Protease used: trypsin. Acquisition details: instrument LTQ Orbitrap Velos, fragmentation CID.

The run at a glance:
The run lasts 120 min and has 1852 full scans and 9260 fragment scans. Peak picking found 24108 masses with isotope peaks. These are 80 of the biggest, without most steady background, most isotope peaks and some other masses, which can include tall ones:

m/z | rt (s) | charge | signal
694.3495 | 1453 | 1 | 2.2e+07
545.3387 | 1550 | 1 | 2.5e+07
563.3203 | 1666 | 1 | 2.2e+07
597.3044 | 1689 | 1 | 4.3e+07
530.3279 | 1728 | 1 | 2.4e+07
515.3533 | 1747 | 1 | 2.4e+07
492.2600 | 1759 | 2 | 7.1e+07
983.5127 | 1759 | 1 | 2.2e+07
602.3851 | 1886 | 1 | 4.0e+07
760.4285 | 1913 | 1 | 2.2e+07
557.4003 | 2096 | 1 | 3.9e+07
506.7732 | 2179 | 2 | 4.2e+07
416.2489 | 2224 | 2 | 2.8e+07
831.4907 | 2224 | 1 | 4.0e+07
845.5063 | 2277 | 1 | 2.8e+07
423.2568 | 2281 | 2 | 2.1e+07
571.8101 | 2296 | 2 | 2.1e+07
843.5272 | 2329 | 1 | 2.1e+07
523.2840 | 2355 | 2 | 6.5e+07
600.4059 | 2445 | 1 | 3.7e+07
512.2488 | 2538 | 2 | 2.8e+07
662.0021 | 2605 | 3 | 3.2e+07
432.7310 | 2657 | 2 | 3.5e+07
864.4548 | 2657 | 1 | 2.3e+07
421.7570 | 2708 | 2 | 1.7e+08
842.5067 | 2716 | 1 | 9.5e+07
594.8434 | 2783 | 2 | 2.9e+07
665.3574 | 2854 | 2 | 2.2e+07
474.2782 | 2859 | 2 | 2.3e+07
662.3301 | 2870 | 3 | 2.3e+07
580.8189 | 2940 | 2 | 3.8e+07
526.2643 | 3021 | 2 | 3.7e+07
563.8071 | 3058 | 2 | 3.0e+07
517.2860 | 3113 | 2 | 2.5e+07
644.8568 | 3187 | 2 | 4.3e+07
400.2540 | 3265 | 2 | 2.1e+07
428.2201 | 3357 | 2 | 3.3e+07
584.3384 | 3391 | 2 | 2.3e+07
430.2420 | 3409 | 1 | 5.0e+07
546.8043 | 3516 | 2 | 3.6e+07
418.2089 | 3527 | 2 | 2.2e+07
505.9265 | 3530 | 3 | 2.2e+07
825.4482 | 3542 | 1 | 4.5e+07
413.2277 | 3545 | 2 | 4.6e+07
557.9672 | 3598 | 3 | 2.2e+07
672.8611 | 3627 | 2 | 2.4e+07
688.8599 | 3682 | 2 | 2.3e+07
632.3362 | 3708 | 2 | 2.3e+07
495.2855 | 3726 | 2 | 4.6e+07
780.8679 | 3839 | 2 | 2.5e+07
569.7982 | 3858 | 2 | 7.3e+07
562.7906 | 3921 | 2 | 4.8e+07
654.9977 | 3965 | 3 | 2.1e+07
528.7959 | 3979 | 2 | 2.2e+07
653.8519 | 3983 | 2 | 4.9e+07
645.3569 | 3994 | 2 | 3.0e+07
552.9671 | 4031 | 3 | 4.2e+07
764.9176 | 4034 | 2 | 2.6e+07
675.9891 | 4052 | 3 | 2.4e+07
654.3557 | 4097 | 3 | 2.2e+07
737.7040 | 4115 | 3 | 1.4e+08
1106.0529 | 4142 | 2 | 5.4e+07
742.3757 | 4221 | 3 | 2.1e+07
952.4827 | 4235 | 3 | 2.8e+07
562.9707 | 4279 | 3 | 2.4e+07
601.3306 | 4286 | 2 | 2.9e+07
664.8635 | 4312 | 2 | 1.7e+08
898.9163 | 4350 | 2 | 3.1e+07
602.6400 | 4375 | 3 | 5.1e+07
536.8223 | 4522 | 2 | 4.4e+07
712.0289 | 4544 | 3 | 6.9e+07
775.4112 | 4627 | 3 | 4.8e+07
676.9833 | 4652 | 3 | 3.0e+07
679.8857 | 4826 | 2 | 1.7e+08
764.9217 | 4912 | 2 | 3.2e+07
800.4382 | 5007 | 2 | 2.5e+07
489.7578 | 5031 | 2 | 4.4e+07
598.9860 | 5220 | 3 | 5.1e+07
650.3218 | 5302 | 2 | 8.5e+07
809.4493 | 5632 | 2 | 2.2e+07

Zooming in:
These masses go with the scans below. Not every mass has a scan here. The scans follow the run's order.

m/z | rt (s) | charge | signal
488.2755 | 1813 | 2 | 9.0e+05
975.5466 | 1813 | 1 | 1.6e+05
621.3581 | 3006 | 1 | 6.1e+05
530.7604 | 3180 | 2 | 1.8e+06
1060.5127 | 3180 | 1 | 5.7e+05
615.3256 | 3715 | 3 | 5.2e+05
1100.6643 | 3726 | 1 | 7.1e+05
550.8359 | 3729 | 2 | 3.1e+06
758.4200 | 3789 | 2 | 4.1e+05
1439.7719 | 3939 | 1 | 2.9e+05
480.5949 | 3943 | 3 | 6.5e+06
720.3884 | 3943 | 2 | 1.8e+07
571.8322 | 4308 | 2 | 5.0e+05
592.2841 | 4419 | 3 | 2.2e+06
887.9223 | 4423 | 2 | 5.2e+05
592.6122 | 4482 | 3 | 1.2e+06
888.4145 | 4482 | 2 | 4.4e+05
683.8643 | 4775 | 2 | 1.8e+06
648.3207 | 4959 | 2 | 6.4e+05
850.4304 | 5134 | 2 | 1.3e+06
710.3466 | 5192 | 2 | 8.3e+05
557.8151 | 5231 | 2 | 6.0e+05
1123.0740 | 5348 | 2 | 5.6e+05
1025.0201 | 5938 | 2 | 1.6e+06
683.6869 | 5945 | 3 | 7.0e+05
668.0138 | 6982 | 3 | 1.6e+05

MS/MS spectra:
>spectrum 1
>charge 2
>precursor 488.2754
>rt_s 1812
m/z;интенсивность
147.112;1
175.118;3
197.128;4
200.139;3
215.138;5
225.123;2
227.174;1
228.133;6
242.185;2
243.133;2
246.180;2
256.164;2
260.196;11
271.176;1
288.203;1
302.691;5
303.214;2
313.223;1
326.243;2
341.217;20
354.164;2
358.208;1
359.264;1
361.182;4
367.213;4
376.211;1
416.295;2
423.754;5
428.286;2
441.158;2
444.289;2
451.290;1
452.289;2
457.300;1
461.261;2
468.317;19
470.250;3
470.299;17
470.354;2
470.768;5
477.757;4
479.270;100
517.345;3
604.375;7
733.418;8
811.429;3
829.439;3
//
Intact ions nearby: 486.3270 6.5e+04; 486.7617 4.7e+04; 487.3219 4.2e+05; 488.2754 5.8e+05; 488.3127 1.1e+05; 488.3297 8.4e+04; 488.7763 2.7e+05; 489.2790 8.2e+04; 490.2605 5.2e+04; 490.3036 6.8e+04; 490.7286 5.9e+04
Shortlist:
* EIESTIRK - 0.98
Peaks accounted for:
147.112 y1
215.138 a2
225.123 b2-H2O
243.133 b2
302.691 y5++
303.214 y2
354.164 b3-H2O
358.208 y6-H2O++
367.213 y6++
416.295 y3
423.754 y7++
479.270 p-H2O++
517.345 y4
604.375 y5
733.418 y6
811.429 b7-H2O
829.439 b7

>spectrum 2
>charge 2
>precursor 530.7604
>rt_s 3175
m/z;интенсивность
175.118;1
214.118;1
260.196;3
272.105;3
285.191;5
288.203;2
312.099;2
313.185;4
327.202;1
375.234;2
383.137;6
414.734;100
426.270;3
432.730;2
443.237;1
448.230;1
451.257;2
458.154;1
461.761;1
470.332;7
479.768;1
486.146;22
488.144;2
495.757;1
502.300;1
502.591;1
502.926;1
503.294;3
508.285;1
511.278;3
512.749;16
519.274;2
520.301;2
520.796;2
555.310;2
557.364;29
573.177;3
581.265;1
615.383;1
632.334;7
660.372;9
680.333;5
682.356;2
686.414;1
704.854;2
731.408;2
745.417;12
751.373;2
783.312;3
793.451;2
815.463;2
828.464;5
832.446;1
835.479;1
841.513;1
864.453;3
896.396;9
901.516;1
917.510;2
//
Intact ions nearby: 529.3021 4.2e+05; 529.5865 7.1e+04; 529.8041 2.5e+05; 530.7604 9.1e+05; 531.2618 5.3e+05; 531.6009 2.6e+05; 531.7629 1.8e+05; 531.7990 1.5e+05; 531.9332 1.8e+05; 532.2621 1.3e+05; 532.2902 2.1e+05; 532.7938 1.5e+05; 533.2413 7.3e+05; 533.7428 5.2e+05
Shortlist:
* ECPACSPILK - 0.99
Peaks accounted for:
260.196 y2
272.105 int(CPA)
312.099 b3-H2O
383.137 b4-H2O
414.734 y8++
470.332 y4
486.146 b5-H2O
557.364 y5
573.177 b6-H2O
660.372 y6
731.408 y7
783.312 b8-H2O
828.464 y8
896.396 b9-H2O

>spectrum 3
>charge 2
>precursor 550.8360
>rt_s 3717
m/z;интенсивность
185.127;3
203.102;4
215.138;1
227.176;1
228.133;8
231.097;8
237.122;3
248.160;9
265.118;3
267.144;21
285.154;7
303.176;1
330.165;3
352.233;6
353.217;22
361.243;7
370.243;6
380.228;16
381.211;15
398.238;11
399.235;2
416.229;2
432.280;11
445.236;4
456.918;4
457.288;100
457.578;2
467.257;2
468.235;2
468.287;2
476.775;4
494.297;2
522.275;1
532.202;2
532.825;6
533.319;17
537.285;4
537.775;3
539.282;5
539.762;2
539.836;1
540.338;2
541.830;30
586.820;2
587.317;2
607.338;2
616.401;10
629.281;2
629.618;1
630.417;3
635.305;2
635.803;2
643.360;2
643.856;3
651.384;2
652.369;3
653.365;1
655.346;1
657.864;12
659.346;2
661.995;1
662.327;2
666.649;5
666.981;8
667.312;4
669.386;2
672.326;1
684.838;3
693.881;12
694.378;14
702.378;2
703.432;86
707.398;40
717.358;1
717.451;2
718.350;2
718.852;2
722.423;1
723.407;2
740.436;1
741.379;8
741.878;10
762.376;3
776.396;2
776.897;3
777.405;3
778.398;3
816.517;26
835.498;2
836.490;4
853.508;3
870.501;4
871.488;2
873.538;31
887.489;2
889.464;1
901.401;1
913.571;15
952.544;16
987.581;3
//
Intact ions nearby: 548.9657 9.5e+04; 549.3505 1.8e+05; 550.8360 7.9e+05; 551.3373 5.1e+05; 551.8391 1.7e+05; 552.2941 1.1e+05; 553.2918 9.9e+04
Shortlist:
* INGISAIALTK - 0.99
Peaks accounted for:
185.127 int(AI)
215.138 int(LT)
228.133 b2
248.160 y2
267.144 b3-H2O
285.154 b3
361.243 y3
370.243 a4
380.228 b4-H2O
381.211 b4-NH3
398.238 b4
432.280 y4
467.257 b5-H2O
494.297 y10++
539.282 b6-NH3
541.830 p-H2O++
616.401 y6
651.384 b7-H2O
652.369 b7-NH3
669.386 b7
703.432 y7
722.423 b8-H2O
723.407 b8-NH3
816.517 y8
835.498 b9-H2O
836.490 b9-NH3
853.508 b9
873.538 y9
987.581 y10

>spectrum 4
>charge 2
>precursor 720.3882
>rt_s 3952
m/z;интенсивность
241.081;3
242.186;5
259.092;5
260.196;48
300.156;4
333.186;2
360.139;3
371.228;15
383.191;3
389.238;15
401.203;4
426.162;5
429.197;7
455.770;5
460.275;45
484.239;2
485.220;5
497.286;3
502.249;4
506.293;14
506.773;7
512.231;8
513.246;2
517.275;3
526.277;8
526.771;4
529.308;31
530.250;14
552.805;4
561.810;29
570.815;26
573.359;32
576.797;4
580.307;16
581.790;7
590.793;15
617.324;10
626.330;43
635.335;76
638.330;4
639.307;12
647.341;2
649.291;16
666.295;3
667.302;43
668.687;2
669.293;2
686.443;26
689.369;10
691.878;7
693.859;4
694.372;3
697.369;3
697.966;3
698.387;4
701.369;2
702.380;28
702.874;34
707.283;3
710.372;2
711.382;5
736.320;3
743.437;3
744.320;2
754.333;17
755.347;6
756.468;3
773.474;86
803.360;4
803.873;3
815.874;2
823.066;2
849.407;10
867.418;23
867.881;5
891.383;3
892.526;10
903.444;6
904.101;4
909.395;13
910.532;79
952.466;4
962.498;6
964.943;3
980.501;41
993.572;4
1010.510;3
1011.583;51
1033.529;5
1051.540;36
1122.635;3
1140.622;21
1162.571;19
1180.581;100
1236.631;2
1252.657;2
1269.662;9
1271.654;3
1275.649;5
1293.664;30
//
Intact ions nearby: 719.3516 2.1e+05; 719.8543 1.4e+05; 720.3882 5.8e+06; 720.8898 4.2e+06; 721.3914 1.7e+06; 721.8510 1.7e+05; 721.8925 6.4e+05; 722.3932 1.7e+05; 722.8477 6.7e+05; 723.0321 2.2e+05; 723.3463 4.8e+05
Shortlist:
* GLEETHSLLAEIK - 0.99
Peaks accounted for:
241.081 int(EE-H2O)
242.186 y2-H2O
259.092 int(EE)
260.196 y2
300.156 b3
360.139 int(EET)
371.228 y3-H2O
389.238 y3
401.203 a4
429.197 b4
455.770 y8++
460.275 y4
497.286 y9-H2O++
502.249 a5
506.293 y9++
512.231 b5-H2O
526.277 b10++
530.250 b5
561.810 y10-H2O++
570.815 y10++
573.359 y5
581.790 b11-H2O++
590.793 b11++
626.330 y11-H2O++
635.335 y11++
638.330 b12-H2O++
639.307 a6
647.341 b12++
649.291 b6-H2O
667.302 b6
686.443 y6
691.878 y12++
711.382 p-H2O++
736.320 b7-H2O
754.333 b7
773.474 y7
849.407 b8-H2O
867.418 b8
892.526 y8-H2O
910.532 y8
962.498 b9-H2O
980.501 b9
993.572 y9-H2O
1011.583 y9
1033.529 b10-H2O
1051.540 b10
1140.622 y10
1162.571 b11-H2O
1180.581 b11
1269.662 y11
1275.649 b12-H2O
1293.664 b12

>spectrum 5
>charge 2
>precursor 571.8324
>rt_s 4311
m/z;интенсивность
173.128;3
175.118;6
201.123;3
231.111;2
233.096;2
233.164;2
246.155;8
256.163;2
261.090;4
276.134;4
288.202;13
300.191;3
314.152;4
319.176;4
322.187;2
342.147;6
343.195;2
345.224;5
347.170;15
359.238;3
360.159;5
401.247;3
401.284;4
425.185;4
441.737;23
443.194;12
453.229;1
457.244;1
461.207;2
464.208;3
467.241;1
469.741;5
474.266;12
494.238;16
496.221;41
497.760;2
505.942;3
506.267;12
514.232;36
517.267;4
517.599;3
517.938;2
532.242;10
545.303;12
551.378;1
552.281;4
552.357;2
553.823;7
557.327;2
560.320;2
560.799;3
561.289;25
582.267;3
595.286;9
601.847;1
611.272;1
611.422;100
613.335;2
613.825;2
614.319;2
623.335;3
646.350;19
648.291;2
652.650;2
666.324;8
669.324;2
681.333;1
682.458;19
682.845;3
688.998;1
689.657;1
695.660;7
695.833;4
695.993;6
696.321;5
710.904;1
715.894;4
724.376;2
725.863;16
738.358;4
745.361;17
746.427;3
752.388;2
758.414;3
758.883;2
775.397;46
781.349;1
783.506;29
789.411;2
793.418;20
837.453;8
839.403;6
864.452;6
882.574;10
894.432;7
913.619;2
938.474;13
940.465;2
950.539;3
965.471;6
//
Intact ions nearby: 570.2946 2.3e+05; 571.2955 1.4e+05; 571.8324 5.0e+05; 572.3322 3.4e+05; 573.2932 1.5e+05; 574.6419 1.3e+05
Shortlist:
* EMVTAPLLLR - 0.99
Peaks accounted for:
175.118 y1
233.096 a2
261.090 b2
288.202 y2
342.147 b3-H2O
360.159 b3
401.284 y3
443.194 b4-H2O
461.207 b4
514.232 b5-H2O
532.242 b5
611.422 y5
682.458 y6
783.506 y7
837.453 b8-H2O
882.574 y8
950.539 b9-H2O

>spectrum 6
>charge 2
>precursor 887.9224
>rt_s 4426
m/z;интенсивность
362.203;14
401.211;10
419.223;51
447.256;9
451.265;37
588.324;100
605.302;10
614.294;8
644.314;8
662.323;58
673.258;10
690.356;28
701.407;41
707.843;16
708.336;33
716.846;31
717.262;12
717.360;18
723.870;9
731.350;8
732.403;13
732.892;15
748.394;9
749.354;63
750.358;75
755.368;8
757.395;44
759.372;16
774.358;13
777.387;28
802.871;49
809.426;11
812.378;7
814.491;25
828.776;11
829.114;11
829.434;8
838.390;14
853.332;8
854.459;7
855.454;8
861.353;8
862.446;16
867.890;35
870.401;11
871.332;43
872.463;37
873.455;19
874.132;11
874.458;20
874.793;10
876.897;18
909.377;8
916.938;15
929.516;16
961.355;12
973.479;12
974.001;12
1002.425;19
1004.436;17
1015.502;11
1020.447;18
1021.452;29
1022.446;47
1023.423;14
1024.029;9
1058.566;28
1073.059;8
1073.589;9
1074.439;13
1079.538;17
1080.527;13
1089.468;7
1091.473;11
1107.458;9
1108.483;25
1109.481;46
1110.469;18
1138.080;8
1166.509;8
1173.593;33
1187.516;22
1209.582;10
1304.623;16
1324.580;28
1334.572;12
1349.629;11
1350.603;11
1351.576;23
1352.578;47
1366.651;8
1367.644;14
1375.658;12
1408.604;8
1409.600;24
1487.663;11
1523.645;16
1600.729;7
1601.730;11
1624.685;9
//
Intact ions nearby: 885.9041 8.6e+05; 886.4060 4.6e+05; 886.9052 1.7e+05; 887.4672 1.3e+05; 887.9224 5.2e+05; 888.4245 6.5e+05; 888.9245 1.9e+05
Shortlist:
* VAGDQMDEDIIHYIR - 0.99
Peaks accounted for:
451.265 y3
588.324 y4
701.407 y5
707.843 y11-H2O++
708.336 y11-NH3++
716.846 y11++
774.358 y12++
802.871 y13++
814.491 y6
838.390 y14++
929.516 y7
961.355 b9
1058.566 y8
1074.439 b10
1173.593 y9
1187.516 b11
1304.623 y10
1324.580 b12
1600.729 b14
1601.730 b14 13C

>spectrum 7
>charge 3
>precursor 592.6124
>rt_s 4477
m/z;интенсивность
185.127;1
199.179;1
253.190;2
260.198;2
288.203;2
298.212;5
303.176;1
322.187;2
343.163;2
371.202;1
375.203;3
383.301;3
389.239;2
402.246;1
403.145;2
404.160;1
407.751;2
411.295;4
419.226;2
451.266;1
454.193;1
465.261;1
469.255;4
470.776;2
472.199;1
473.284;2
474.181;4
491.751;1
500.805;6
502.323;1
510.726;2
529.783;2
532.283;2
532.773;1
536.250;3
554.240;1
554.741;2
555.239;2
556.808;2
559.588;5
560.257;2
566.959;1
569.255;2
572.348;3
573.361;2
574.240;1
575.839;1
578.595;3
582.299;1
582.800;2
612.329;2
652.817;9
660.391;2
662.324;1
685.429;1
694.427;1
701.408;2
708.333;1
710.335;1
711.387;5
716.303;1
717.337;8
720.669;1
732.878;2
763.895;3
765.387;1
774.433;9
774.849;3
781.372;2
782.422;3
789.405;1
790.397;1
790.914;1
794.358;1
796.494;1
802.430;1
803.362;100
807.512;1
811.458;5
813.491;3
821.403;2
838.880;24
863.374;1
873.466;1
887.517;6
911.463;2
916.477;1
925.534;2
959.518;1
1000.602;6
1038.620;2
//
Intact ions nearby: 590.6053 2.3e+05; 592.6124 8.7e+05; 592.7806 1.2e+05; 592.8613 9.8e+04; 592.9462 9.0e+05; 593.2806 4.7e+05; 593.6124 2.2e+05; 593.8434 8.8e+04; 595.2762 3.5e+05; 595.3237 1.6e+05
Relative to scan 6, the neutral mass is about 0.99 Da heavier. The peaks in common include that scan's y3 and y5. Shifted by that mass, divided by the ion's charge: scan 6's y11++ to 717.337, y12++ to 774.849, y13++ to 803.362, y14++ to 838.880.
Shortlist:
* VAGDQ(deam)MDEDIIHYIR - 0.99
Peaks accounted for:
288.203 y2
343.163 b4
407.751 y6++
451.266 y3
454.193 b5-H2O
465.261 y7++
472.199 b5
529.783 y8++
559.588 y14+++
652.817 y10++
701.408 y5
708.333 y11-H2O++
717.337 y11++
774.849 y12++
794.358 y13-H2O++
803.362 y13++
838.880 y14++

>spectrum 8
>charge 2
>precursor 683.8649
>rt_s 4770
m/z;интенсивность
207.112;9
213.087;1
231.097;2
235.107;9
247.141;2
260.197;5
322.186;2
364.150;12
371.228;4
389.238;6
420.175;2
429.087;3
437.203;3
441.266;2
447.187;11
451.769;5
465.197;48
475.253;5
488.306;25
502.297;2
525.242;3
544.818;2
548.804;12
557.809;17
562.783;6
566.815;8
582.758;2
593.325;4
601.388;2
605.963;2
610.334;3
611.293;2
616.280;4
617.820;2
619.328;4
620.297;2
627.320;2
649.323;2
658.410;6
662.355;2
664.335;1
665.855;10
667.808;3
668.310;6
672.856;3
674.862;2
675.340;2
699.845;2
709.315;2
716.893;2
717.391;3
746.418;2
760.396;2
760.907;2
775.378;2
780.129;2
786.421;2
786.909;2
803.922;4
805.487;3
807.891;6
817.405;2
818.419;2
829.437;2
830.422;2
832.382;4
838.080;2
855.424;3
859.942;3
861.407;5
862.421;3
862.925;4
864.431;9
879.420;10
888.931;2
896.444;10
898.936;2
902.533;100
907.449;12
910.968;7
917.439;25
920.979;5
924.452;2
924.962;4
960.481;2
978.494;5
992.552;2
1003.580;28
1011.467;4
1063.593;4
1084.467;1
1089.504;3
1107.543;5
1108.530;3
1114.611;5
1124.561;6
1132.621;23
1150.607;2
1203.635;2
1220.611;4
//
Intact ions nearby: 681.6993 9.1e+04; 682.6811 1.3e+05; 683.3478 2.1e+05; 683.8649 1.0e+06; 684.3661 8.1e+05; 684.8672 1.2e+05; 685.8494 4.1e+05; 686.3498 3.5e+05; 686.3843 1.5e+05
Shortlist:
* YAETPFGIVELK - 0.99
Peaks accounted for:
207.112 a2
213.087 int(ET-H2O)
231.097 int(ET)
235.107 b2
260.197 y2
364.150 b3
371.228 y3-H2O
389.238 y3
437.203 a4
447.187 b4-H2O
451.769 y8++
465.197 b4
488.306 y4
502.297 y9++
557.809 y10-H2O++
566.815 y10++
593.325 y11-H2O++
601.388 y5
658.410 y6
674.862 p-H2O++
709.315 b6
805.487 y7
861.407 b8-H2O
879.420 b8
902.533 y8
960.481 b9-H2O
978.494 b9
1003.580 y9
1107.543 b10
1114.611 y10-H2O
1132.621 y10
1220.611 b11

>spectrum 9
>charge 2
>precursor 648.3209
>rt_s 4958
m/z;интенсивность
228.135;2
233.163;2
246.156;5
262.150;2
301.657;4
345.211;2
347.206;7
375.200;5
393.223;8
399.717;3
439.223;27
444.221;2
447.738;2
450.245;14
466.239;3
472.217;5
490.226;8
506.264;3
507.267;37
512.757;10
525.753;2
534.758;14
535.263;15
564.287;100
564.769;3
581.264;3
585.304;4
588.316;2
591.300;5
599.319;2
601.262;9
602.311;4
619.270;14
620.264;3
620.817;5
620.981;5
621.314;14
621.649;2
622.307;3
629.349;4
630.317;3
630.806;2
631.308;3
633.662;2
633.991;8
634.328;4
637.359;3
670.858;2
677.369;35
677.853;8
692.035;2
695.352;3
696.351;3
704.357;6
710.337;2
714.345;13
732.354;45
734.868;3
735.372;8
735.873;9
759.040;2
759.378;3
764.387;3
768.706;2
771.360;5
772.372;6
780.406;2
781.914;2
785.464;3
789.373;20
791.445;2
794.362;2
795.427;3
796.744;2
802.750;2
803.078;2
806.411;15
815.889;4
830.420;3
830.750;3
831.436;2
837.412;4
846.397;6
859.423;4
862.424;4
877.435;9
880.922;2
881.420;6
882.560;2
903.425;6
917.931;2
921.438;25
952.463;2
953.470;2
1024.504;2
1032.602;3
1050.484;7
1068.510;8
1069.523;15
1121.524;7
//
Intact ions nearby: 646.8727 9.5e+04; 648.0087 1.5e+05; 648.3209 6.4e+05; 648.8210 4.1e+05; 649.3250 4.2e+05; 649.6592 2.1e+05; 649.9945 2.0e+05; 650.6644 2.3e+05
Shortlist:
* GGLFDQ(deam)IGGGFAR - 0.99
Peaks accounted for:
228.135 b3
246.156 y2
347.206 a4
375.200 b4
393.223 y3
450.245 y4
472.217 b5-H2O
490.226 b5
507.267 y5
525.753 y10-H2O++
534.758 y10++
535.263 y10++ 13C
564.287 y6
591.300 y11++
601.262 b6-H2O
619.270 b6
677.369 y7
704.357 a7
714.345 b7-H2O
732.354 b7
771.360 b8-H2O
789.373 b8
806.411 y8
846.397 b9
903.425 b10
921.438 y9
1050.484 b11
1068.510 y10
1121.524 b12

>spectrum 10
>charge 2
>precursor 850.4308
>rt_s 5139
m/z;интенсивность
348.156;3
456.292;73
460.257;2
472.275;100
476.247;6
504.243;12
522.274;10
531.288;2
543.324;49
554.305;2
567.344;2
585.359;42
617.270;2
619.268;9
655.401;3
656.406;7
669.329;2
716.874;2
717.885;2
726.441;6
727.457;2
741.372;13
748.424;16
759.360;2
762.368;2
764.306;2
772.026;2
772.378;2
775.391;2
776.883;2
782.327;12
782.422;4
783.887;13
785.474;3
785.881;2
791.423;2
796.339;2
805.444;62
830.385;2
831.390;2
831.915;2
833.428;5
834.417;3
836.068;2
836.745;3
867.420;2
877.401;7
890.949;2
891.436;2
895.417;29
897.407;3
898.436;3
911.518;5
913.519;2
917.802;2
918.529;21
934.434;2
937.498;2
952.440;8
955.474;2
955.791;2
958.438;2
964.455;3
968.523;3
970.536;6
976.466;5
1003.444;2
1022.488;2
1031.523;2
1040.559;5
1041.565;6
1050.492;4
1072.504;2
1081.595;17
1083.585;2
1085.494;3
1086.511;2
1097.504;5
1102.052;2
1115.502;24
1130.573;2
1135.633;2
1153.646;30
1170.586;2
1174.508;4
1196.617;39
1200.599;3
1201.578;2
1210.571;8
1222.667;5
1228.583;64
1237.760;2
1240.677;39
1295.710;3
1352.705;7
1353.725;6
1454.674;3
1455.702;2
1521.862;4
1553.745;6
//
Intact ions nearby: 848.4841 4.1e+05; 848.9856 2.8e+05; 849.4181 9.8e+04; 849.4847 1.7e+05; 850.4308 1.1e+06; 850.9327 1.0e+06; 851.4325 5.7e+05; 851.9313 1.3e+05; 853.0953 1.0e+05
Shortlist:
* FAEGVDYLGYLPEVK - 0.99
Peaks accounted for:
348.156 b3
472.275 y4
476.247 a5
504.243 b5
567.344 y5-H2O
585.359 y5
619.268 b6
741.372 y13++
748.424 y6
782.327 b7
805.444 y7
867.420 a8
877.401 b8-H2O
895.417 b8
918.529 y8
934.434 b9-H2O
952.440 b9
1081.595 y9
1115.502 b10
1196.617 y10
1210.571 b11-H2O
1228.583 b11
1352.705 y12
1454.674 b13
1553.745 b14

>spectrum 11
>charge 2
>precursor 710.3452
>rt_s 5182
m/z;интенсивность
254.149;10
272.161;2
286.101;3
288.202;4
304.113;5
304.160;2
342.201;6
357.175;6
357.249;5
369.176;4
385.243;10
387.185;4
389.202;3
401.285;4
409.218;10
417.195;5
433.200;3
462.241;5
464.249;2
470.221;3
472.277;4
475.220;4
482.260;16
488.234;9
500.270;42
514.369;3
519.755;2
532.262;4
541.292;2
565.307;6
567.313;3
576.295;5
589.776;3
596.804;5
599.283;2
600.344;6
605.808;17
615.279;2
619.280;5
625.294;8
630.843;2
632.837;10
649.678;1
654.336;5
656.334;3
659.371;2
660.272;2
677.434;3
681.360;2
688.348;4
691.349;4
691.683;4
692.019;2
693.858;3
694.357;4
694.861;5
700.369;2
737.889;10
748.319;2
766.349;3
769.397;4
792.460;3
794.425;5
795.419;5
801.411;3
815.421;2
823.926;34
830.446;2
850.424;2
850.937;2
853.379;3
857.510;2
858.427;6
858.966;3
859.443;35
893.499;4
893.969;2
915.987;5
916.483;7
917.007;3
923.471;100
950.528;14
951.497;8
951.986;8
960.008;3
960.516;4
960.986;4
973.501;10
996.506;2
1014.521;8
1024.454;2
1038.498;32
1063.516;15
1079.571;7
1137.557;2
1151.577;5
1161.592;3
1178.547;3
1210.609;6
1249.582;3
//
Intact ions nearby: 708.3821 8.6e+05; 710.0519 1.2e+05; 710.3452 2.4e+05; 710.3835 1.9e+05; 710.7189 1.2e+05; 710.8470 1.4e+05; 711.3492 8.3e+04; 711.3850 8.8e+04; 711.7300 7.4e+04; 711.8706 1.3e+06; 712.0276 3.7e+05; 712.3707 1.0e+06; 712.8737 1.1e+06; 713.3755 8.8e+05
Shortlist:
* AVADPLSFWEER - 0.90
Peaks accounted for:
304.160 y2
357.175 b4
433.200 y3
475.220 y7-NH3++
532.262 y8++
567.313 b6
589.776 y9++
619.280 y4
625.294 y10++
766.349 y5
801.411 b8
853.379 y6
1063.516 y8
1178.547 y9
1249.582 y10

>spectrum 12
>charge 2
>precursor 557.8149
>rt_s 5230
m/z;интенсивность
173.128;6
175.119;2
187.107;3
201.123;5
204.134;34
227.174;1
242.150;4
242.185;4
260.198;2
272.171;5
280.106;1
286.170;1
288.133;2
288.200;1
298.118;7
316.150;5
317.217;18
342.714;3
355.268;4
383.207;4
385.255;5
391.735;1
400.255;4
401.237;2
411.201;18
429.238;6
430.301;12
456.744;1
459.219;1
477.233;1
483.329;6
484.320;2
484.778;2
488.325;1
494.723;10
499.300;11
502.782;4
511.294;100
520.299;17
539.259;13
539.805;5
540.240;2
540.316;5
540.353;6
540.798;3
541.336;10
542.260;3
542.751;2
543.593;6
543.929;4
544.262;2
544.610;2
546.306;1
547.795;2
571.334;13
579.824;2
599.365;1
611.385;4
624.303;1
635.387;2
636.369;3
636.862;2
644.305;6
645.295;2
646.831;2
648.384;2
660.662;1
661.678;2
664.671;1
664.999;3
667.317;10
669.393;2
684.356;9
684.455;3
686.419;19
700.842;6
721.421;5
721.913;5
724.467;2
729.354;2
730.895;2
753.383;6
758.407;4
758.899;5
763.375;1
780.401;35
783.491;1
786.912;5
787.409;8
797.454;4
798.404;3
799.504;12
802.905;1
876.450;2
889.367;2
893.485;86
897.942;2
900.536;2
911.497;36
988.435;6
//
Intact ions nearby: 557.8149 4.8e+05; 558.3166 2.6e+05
Shortlist:
* EWLQQLLKG - 0.90
Peaks accounted for:
187.107 y2-NH3
204.134 y2
227.174 int(LL)
242.150 int(LQ)
242.185 int(LK)
288.133 a2
298.118 b2-H2O
317.217 y3
355.268 int(LLK)
400.255 y7++
411.201 b3-H2O
430.301 y4
483.329 int(QLLK)
484.778 y8-NH3++
511.294 b8-H2O++
520.299 b8++
539.259 b4-H2O
540.240 b4-NH3
541.336 y5-NH3
667.317 b5-H2O
669.393 y6-NH3
686.419 y6
780.401 b6-H2O
799.504 y7
893.485 b7-H2O
911.497 b7

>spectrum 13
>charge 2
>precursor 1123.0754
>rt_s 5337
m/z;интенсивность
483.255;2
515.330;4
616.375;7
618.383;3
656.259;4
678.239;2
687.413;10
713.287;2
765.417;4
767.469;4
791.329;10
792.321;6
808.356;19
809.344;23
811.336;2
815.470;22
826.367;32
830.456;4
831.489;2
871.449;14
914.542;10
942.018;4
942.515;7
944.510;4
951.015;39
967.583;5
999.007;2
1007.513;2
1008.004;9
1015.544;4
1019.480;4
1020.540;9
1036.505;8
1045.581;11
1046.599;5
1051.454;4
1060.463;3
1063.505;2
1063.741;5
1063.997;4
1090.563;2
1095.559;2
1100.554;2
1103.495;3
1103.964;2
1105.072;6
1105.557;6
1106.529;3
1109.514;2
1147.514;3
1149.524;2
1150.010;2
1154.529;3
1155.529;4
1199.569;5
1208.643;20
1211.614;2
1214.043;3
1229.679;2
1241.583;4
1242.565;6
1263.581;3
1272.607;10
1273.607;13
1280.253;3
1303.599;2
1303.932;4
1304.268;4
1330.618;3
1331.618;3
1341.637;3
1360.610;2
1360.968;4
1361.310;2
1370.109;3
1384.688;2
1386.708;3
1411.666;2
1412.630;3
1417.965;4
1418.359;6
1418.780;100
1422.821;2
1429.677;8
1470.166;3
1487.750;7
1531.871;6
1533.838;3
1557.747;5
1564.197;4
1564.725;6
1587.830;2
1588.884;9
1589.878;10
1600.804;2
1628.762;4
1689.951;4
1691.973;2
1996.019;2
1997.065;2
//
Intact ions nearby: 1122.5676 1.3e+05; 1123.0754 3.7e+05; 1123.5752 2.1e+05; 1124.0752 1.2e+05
Shortlist: no peptide assigned

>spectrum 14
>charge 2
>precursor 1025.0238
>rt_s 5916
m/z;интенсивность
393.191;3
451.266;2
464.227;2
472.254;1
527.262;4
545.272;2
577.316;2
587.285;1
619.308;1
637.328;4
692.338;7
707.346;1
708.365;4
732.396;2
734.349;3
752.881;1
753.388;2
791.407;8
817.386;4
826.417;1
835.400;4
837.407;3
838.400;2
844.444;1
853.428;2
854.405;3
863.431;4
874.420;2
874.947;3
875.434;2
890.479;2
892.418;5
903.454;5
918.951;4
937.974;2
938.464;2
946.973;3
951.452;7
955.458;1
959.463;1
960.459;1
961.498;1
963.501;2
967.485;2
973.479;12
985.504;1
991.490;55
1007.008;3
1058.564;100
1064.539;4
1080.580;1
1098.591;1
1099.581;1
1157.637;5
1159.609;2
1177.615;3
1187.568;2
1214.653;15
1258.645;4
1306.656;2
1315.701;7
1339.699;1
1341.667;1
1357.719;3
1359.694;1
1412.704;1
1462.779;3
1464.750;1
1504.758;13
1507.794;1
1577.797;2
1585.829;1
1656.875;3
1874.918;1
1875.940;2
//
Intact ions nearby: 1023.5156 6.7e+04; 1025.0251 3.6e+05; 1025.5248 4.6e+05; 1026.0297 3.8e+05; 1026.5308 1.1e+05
Shortlist:
* VLMQDFTGVPAVVDLASMR - 0.70
* VLMQDFTGVPAVVDLAAM(ox)R - 0.30
Different peptides fit this precursor.
Peaks accounted for under the best match:
393.191 y3
464.227 y4
472.254 b4
577.316 y5
587.285 b5
692.338 y6
734.349 b6
791.407 y7
817.386 b7-H2O
835.400 b7
853.428 y16++
874.420 b8-H2O
890.479 y8
892.418 b8
918.951 y17++
963.501 a9
973.479 b9-H2O
991.490 b9
1058.564 y10
1157.637 y11
1214.653 y12
1258.645 b12
1315.701 y13
1339.699 b13-H2O
1357.719 b13
1462.779 y14
1577.797 y15
1585.829 b15
1656.875 b16
1874.918 b18

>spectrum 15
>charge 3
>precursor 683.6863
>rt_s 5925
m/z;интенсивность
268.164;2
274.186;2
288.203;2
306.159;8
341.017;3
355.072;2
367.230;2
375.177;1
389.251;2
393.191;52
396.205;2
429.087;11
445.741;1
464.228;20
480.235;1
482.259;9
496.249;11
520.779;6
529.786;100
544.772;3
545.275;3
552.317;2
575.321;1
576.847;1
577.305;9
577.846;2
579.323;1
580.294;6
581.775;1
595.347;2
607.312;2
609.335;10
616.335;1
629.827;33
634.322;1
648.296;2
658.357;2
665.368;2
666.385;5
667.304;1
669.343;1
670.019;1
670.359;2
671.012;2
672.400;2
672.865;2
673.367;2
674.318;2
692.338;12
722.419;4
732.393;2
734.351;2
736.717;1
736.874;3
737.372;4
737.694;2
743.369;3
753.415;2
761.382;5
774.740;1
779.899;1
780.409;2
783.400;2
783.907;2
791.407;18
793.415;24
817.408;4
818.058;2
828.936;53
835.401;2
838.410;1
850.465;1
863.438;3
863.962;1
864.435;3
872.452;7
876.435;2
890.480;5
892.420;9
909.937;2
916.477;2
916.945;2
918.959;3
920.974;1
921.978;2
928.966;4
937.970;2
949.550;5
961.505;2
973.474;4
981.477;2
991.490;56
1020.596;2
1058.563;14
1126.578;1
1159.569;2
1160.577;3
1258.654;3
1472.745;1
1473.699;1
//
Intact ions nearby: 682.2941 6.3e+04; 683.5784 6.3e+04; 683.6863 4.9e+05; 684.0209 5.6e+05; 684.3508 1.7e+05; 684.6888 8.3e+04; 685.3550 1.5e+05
Shortlist:
* VLMQDFTGVPAVVDLASMR - 0.99
Peaks accounted for:
268.164 int(VPA)
306.159 y2
375.177 y3-H2O
393.191 y3
396.205 y7++
445.741 y8++
464.228 y4
482.259 int(PAVVD)
520.779 y10-H2O++
529.786 y10++
577.305 y5
579.323 y11++
595.347 int(PAVVDL)
658.357 y13++
692.338 y6
734.351 b6
791.407 y7
835.401 b7
872.452 y8-H2O
890.480 y8
892.420 b8
909.937 y17-H2O++
918.959 y17++
961.505 y9
973.474 b9-H2O
991.490 b9
1058.563 y10
1159.569 b11
1160.577 b11 13C
1258.654 b12
1472.745 b14

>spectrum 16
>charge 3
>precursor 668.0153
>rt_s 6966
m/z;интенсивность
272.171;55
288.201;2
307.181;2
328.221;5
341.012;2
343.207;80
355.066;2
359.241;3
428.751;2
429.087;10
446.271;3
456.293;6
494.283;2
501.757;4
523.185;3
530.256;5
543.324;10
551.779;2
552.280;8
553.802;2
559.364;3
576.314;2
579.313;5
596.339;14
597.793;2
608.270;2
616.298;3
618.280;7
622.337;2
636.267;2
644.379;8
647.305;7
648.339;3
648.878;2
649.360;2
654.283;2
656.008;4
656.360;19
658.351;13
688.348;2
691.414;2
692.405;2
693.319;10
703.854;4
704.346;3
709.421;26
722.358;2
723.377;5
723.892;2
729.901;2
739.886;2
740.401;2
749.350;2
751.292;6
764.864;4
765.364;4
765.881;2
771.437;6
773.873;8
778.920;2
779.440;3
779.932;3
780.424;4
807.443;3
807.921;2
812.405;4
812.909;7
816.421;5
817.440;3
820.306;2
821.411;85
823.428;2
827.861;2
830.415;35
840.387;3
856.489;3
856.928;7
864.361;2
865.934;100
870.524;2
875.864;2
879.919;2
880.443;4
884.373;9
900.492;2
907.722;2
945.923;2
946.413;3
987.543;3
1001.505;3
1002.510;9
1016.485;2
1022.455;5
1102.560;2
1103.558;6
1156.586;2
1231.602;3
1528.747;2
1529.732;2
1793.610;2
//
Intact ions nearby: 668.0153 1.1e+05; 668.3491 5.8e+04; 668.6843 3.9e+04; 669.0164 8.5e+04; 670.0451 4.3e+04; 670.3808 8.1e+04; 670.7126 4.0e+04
Shortlist:
* QVSPAIIFMDEIDSIAPR - 0.99
Peaks accounted for:
272.171 y2
343.207 y3
456.293 y4
523.185 int(FMDE)
543.324 y5
579.313 b6-NH3
596.339 b6
647.305 y11++
658.351 y6
691.414 b7-H2O
692.405 b7-NH3
703.854 y12++
709.421 b7
771.437 y7
856.489 b8
900.492 y8
987.543 b9
1102.560 b10
1231.602 b11
1528.747 b14-H2O
1529.732 b14-NH3

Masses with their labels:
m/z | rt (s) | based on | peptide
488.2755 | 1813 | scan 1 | EIESTIRK
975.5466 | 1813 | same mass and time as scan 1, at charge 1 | EIESTIRK
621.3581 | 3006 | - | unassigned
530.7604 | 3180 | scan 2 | ECPACSPILK
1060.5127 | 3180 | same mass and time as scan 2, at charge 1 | ECPACSPILK
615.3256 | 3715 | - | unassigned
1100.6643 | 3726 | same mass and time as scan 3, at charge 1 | INGISAIALTK
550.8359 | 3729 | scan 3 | INGISAIALTK
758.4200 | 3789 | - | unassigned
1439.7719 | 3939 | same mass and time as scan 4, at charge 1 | GLEETHSLLAEIK
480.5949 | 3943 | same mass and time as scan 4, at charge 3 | GLEETHSLLAEIK
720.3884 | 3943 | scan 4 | GLEETHSLLAEIK
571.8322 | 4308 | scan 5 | EMVTAPLLLR
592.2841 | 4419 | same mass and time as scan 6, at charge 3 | VAGDQMDEDIIHYIR
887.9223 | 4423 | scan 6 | VAGDQMDEDIIHYIR
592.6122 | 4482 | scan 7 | VAGDQ(deam)MDEDIIHYIR
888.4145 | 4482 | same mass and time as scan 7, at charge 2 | VAGDQ(deam)MDEDIIHYIR
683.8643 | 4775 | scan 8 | YAETPFGIVELK
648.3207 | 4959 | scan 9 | GGLFDQ(deam)IGGGFAR
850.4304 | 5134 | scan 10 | FAEGVDYLGYLPEVK
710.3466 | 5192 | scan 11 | AVADPLSFWEER
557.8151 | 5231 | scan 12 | EWLQQLLKG
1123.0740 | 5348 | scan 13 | unassigned
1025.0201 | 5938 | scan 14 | VLMQDFTGVPAVVDLASMR (uncertain)
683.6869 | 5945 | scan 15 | VLMQDFTGVPAVVDLASMR
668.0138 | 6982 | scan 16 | QVSPAIIFMDEIDSIAPR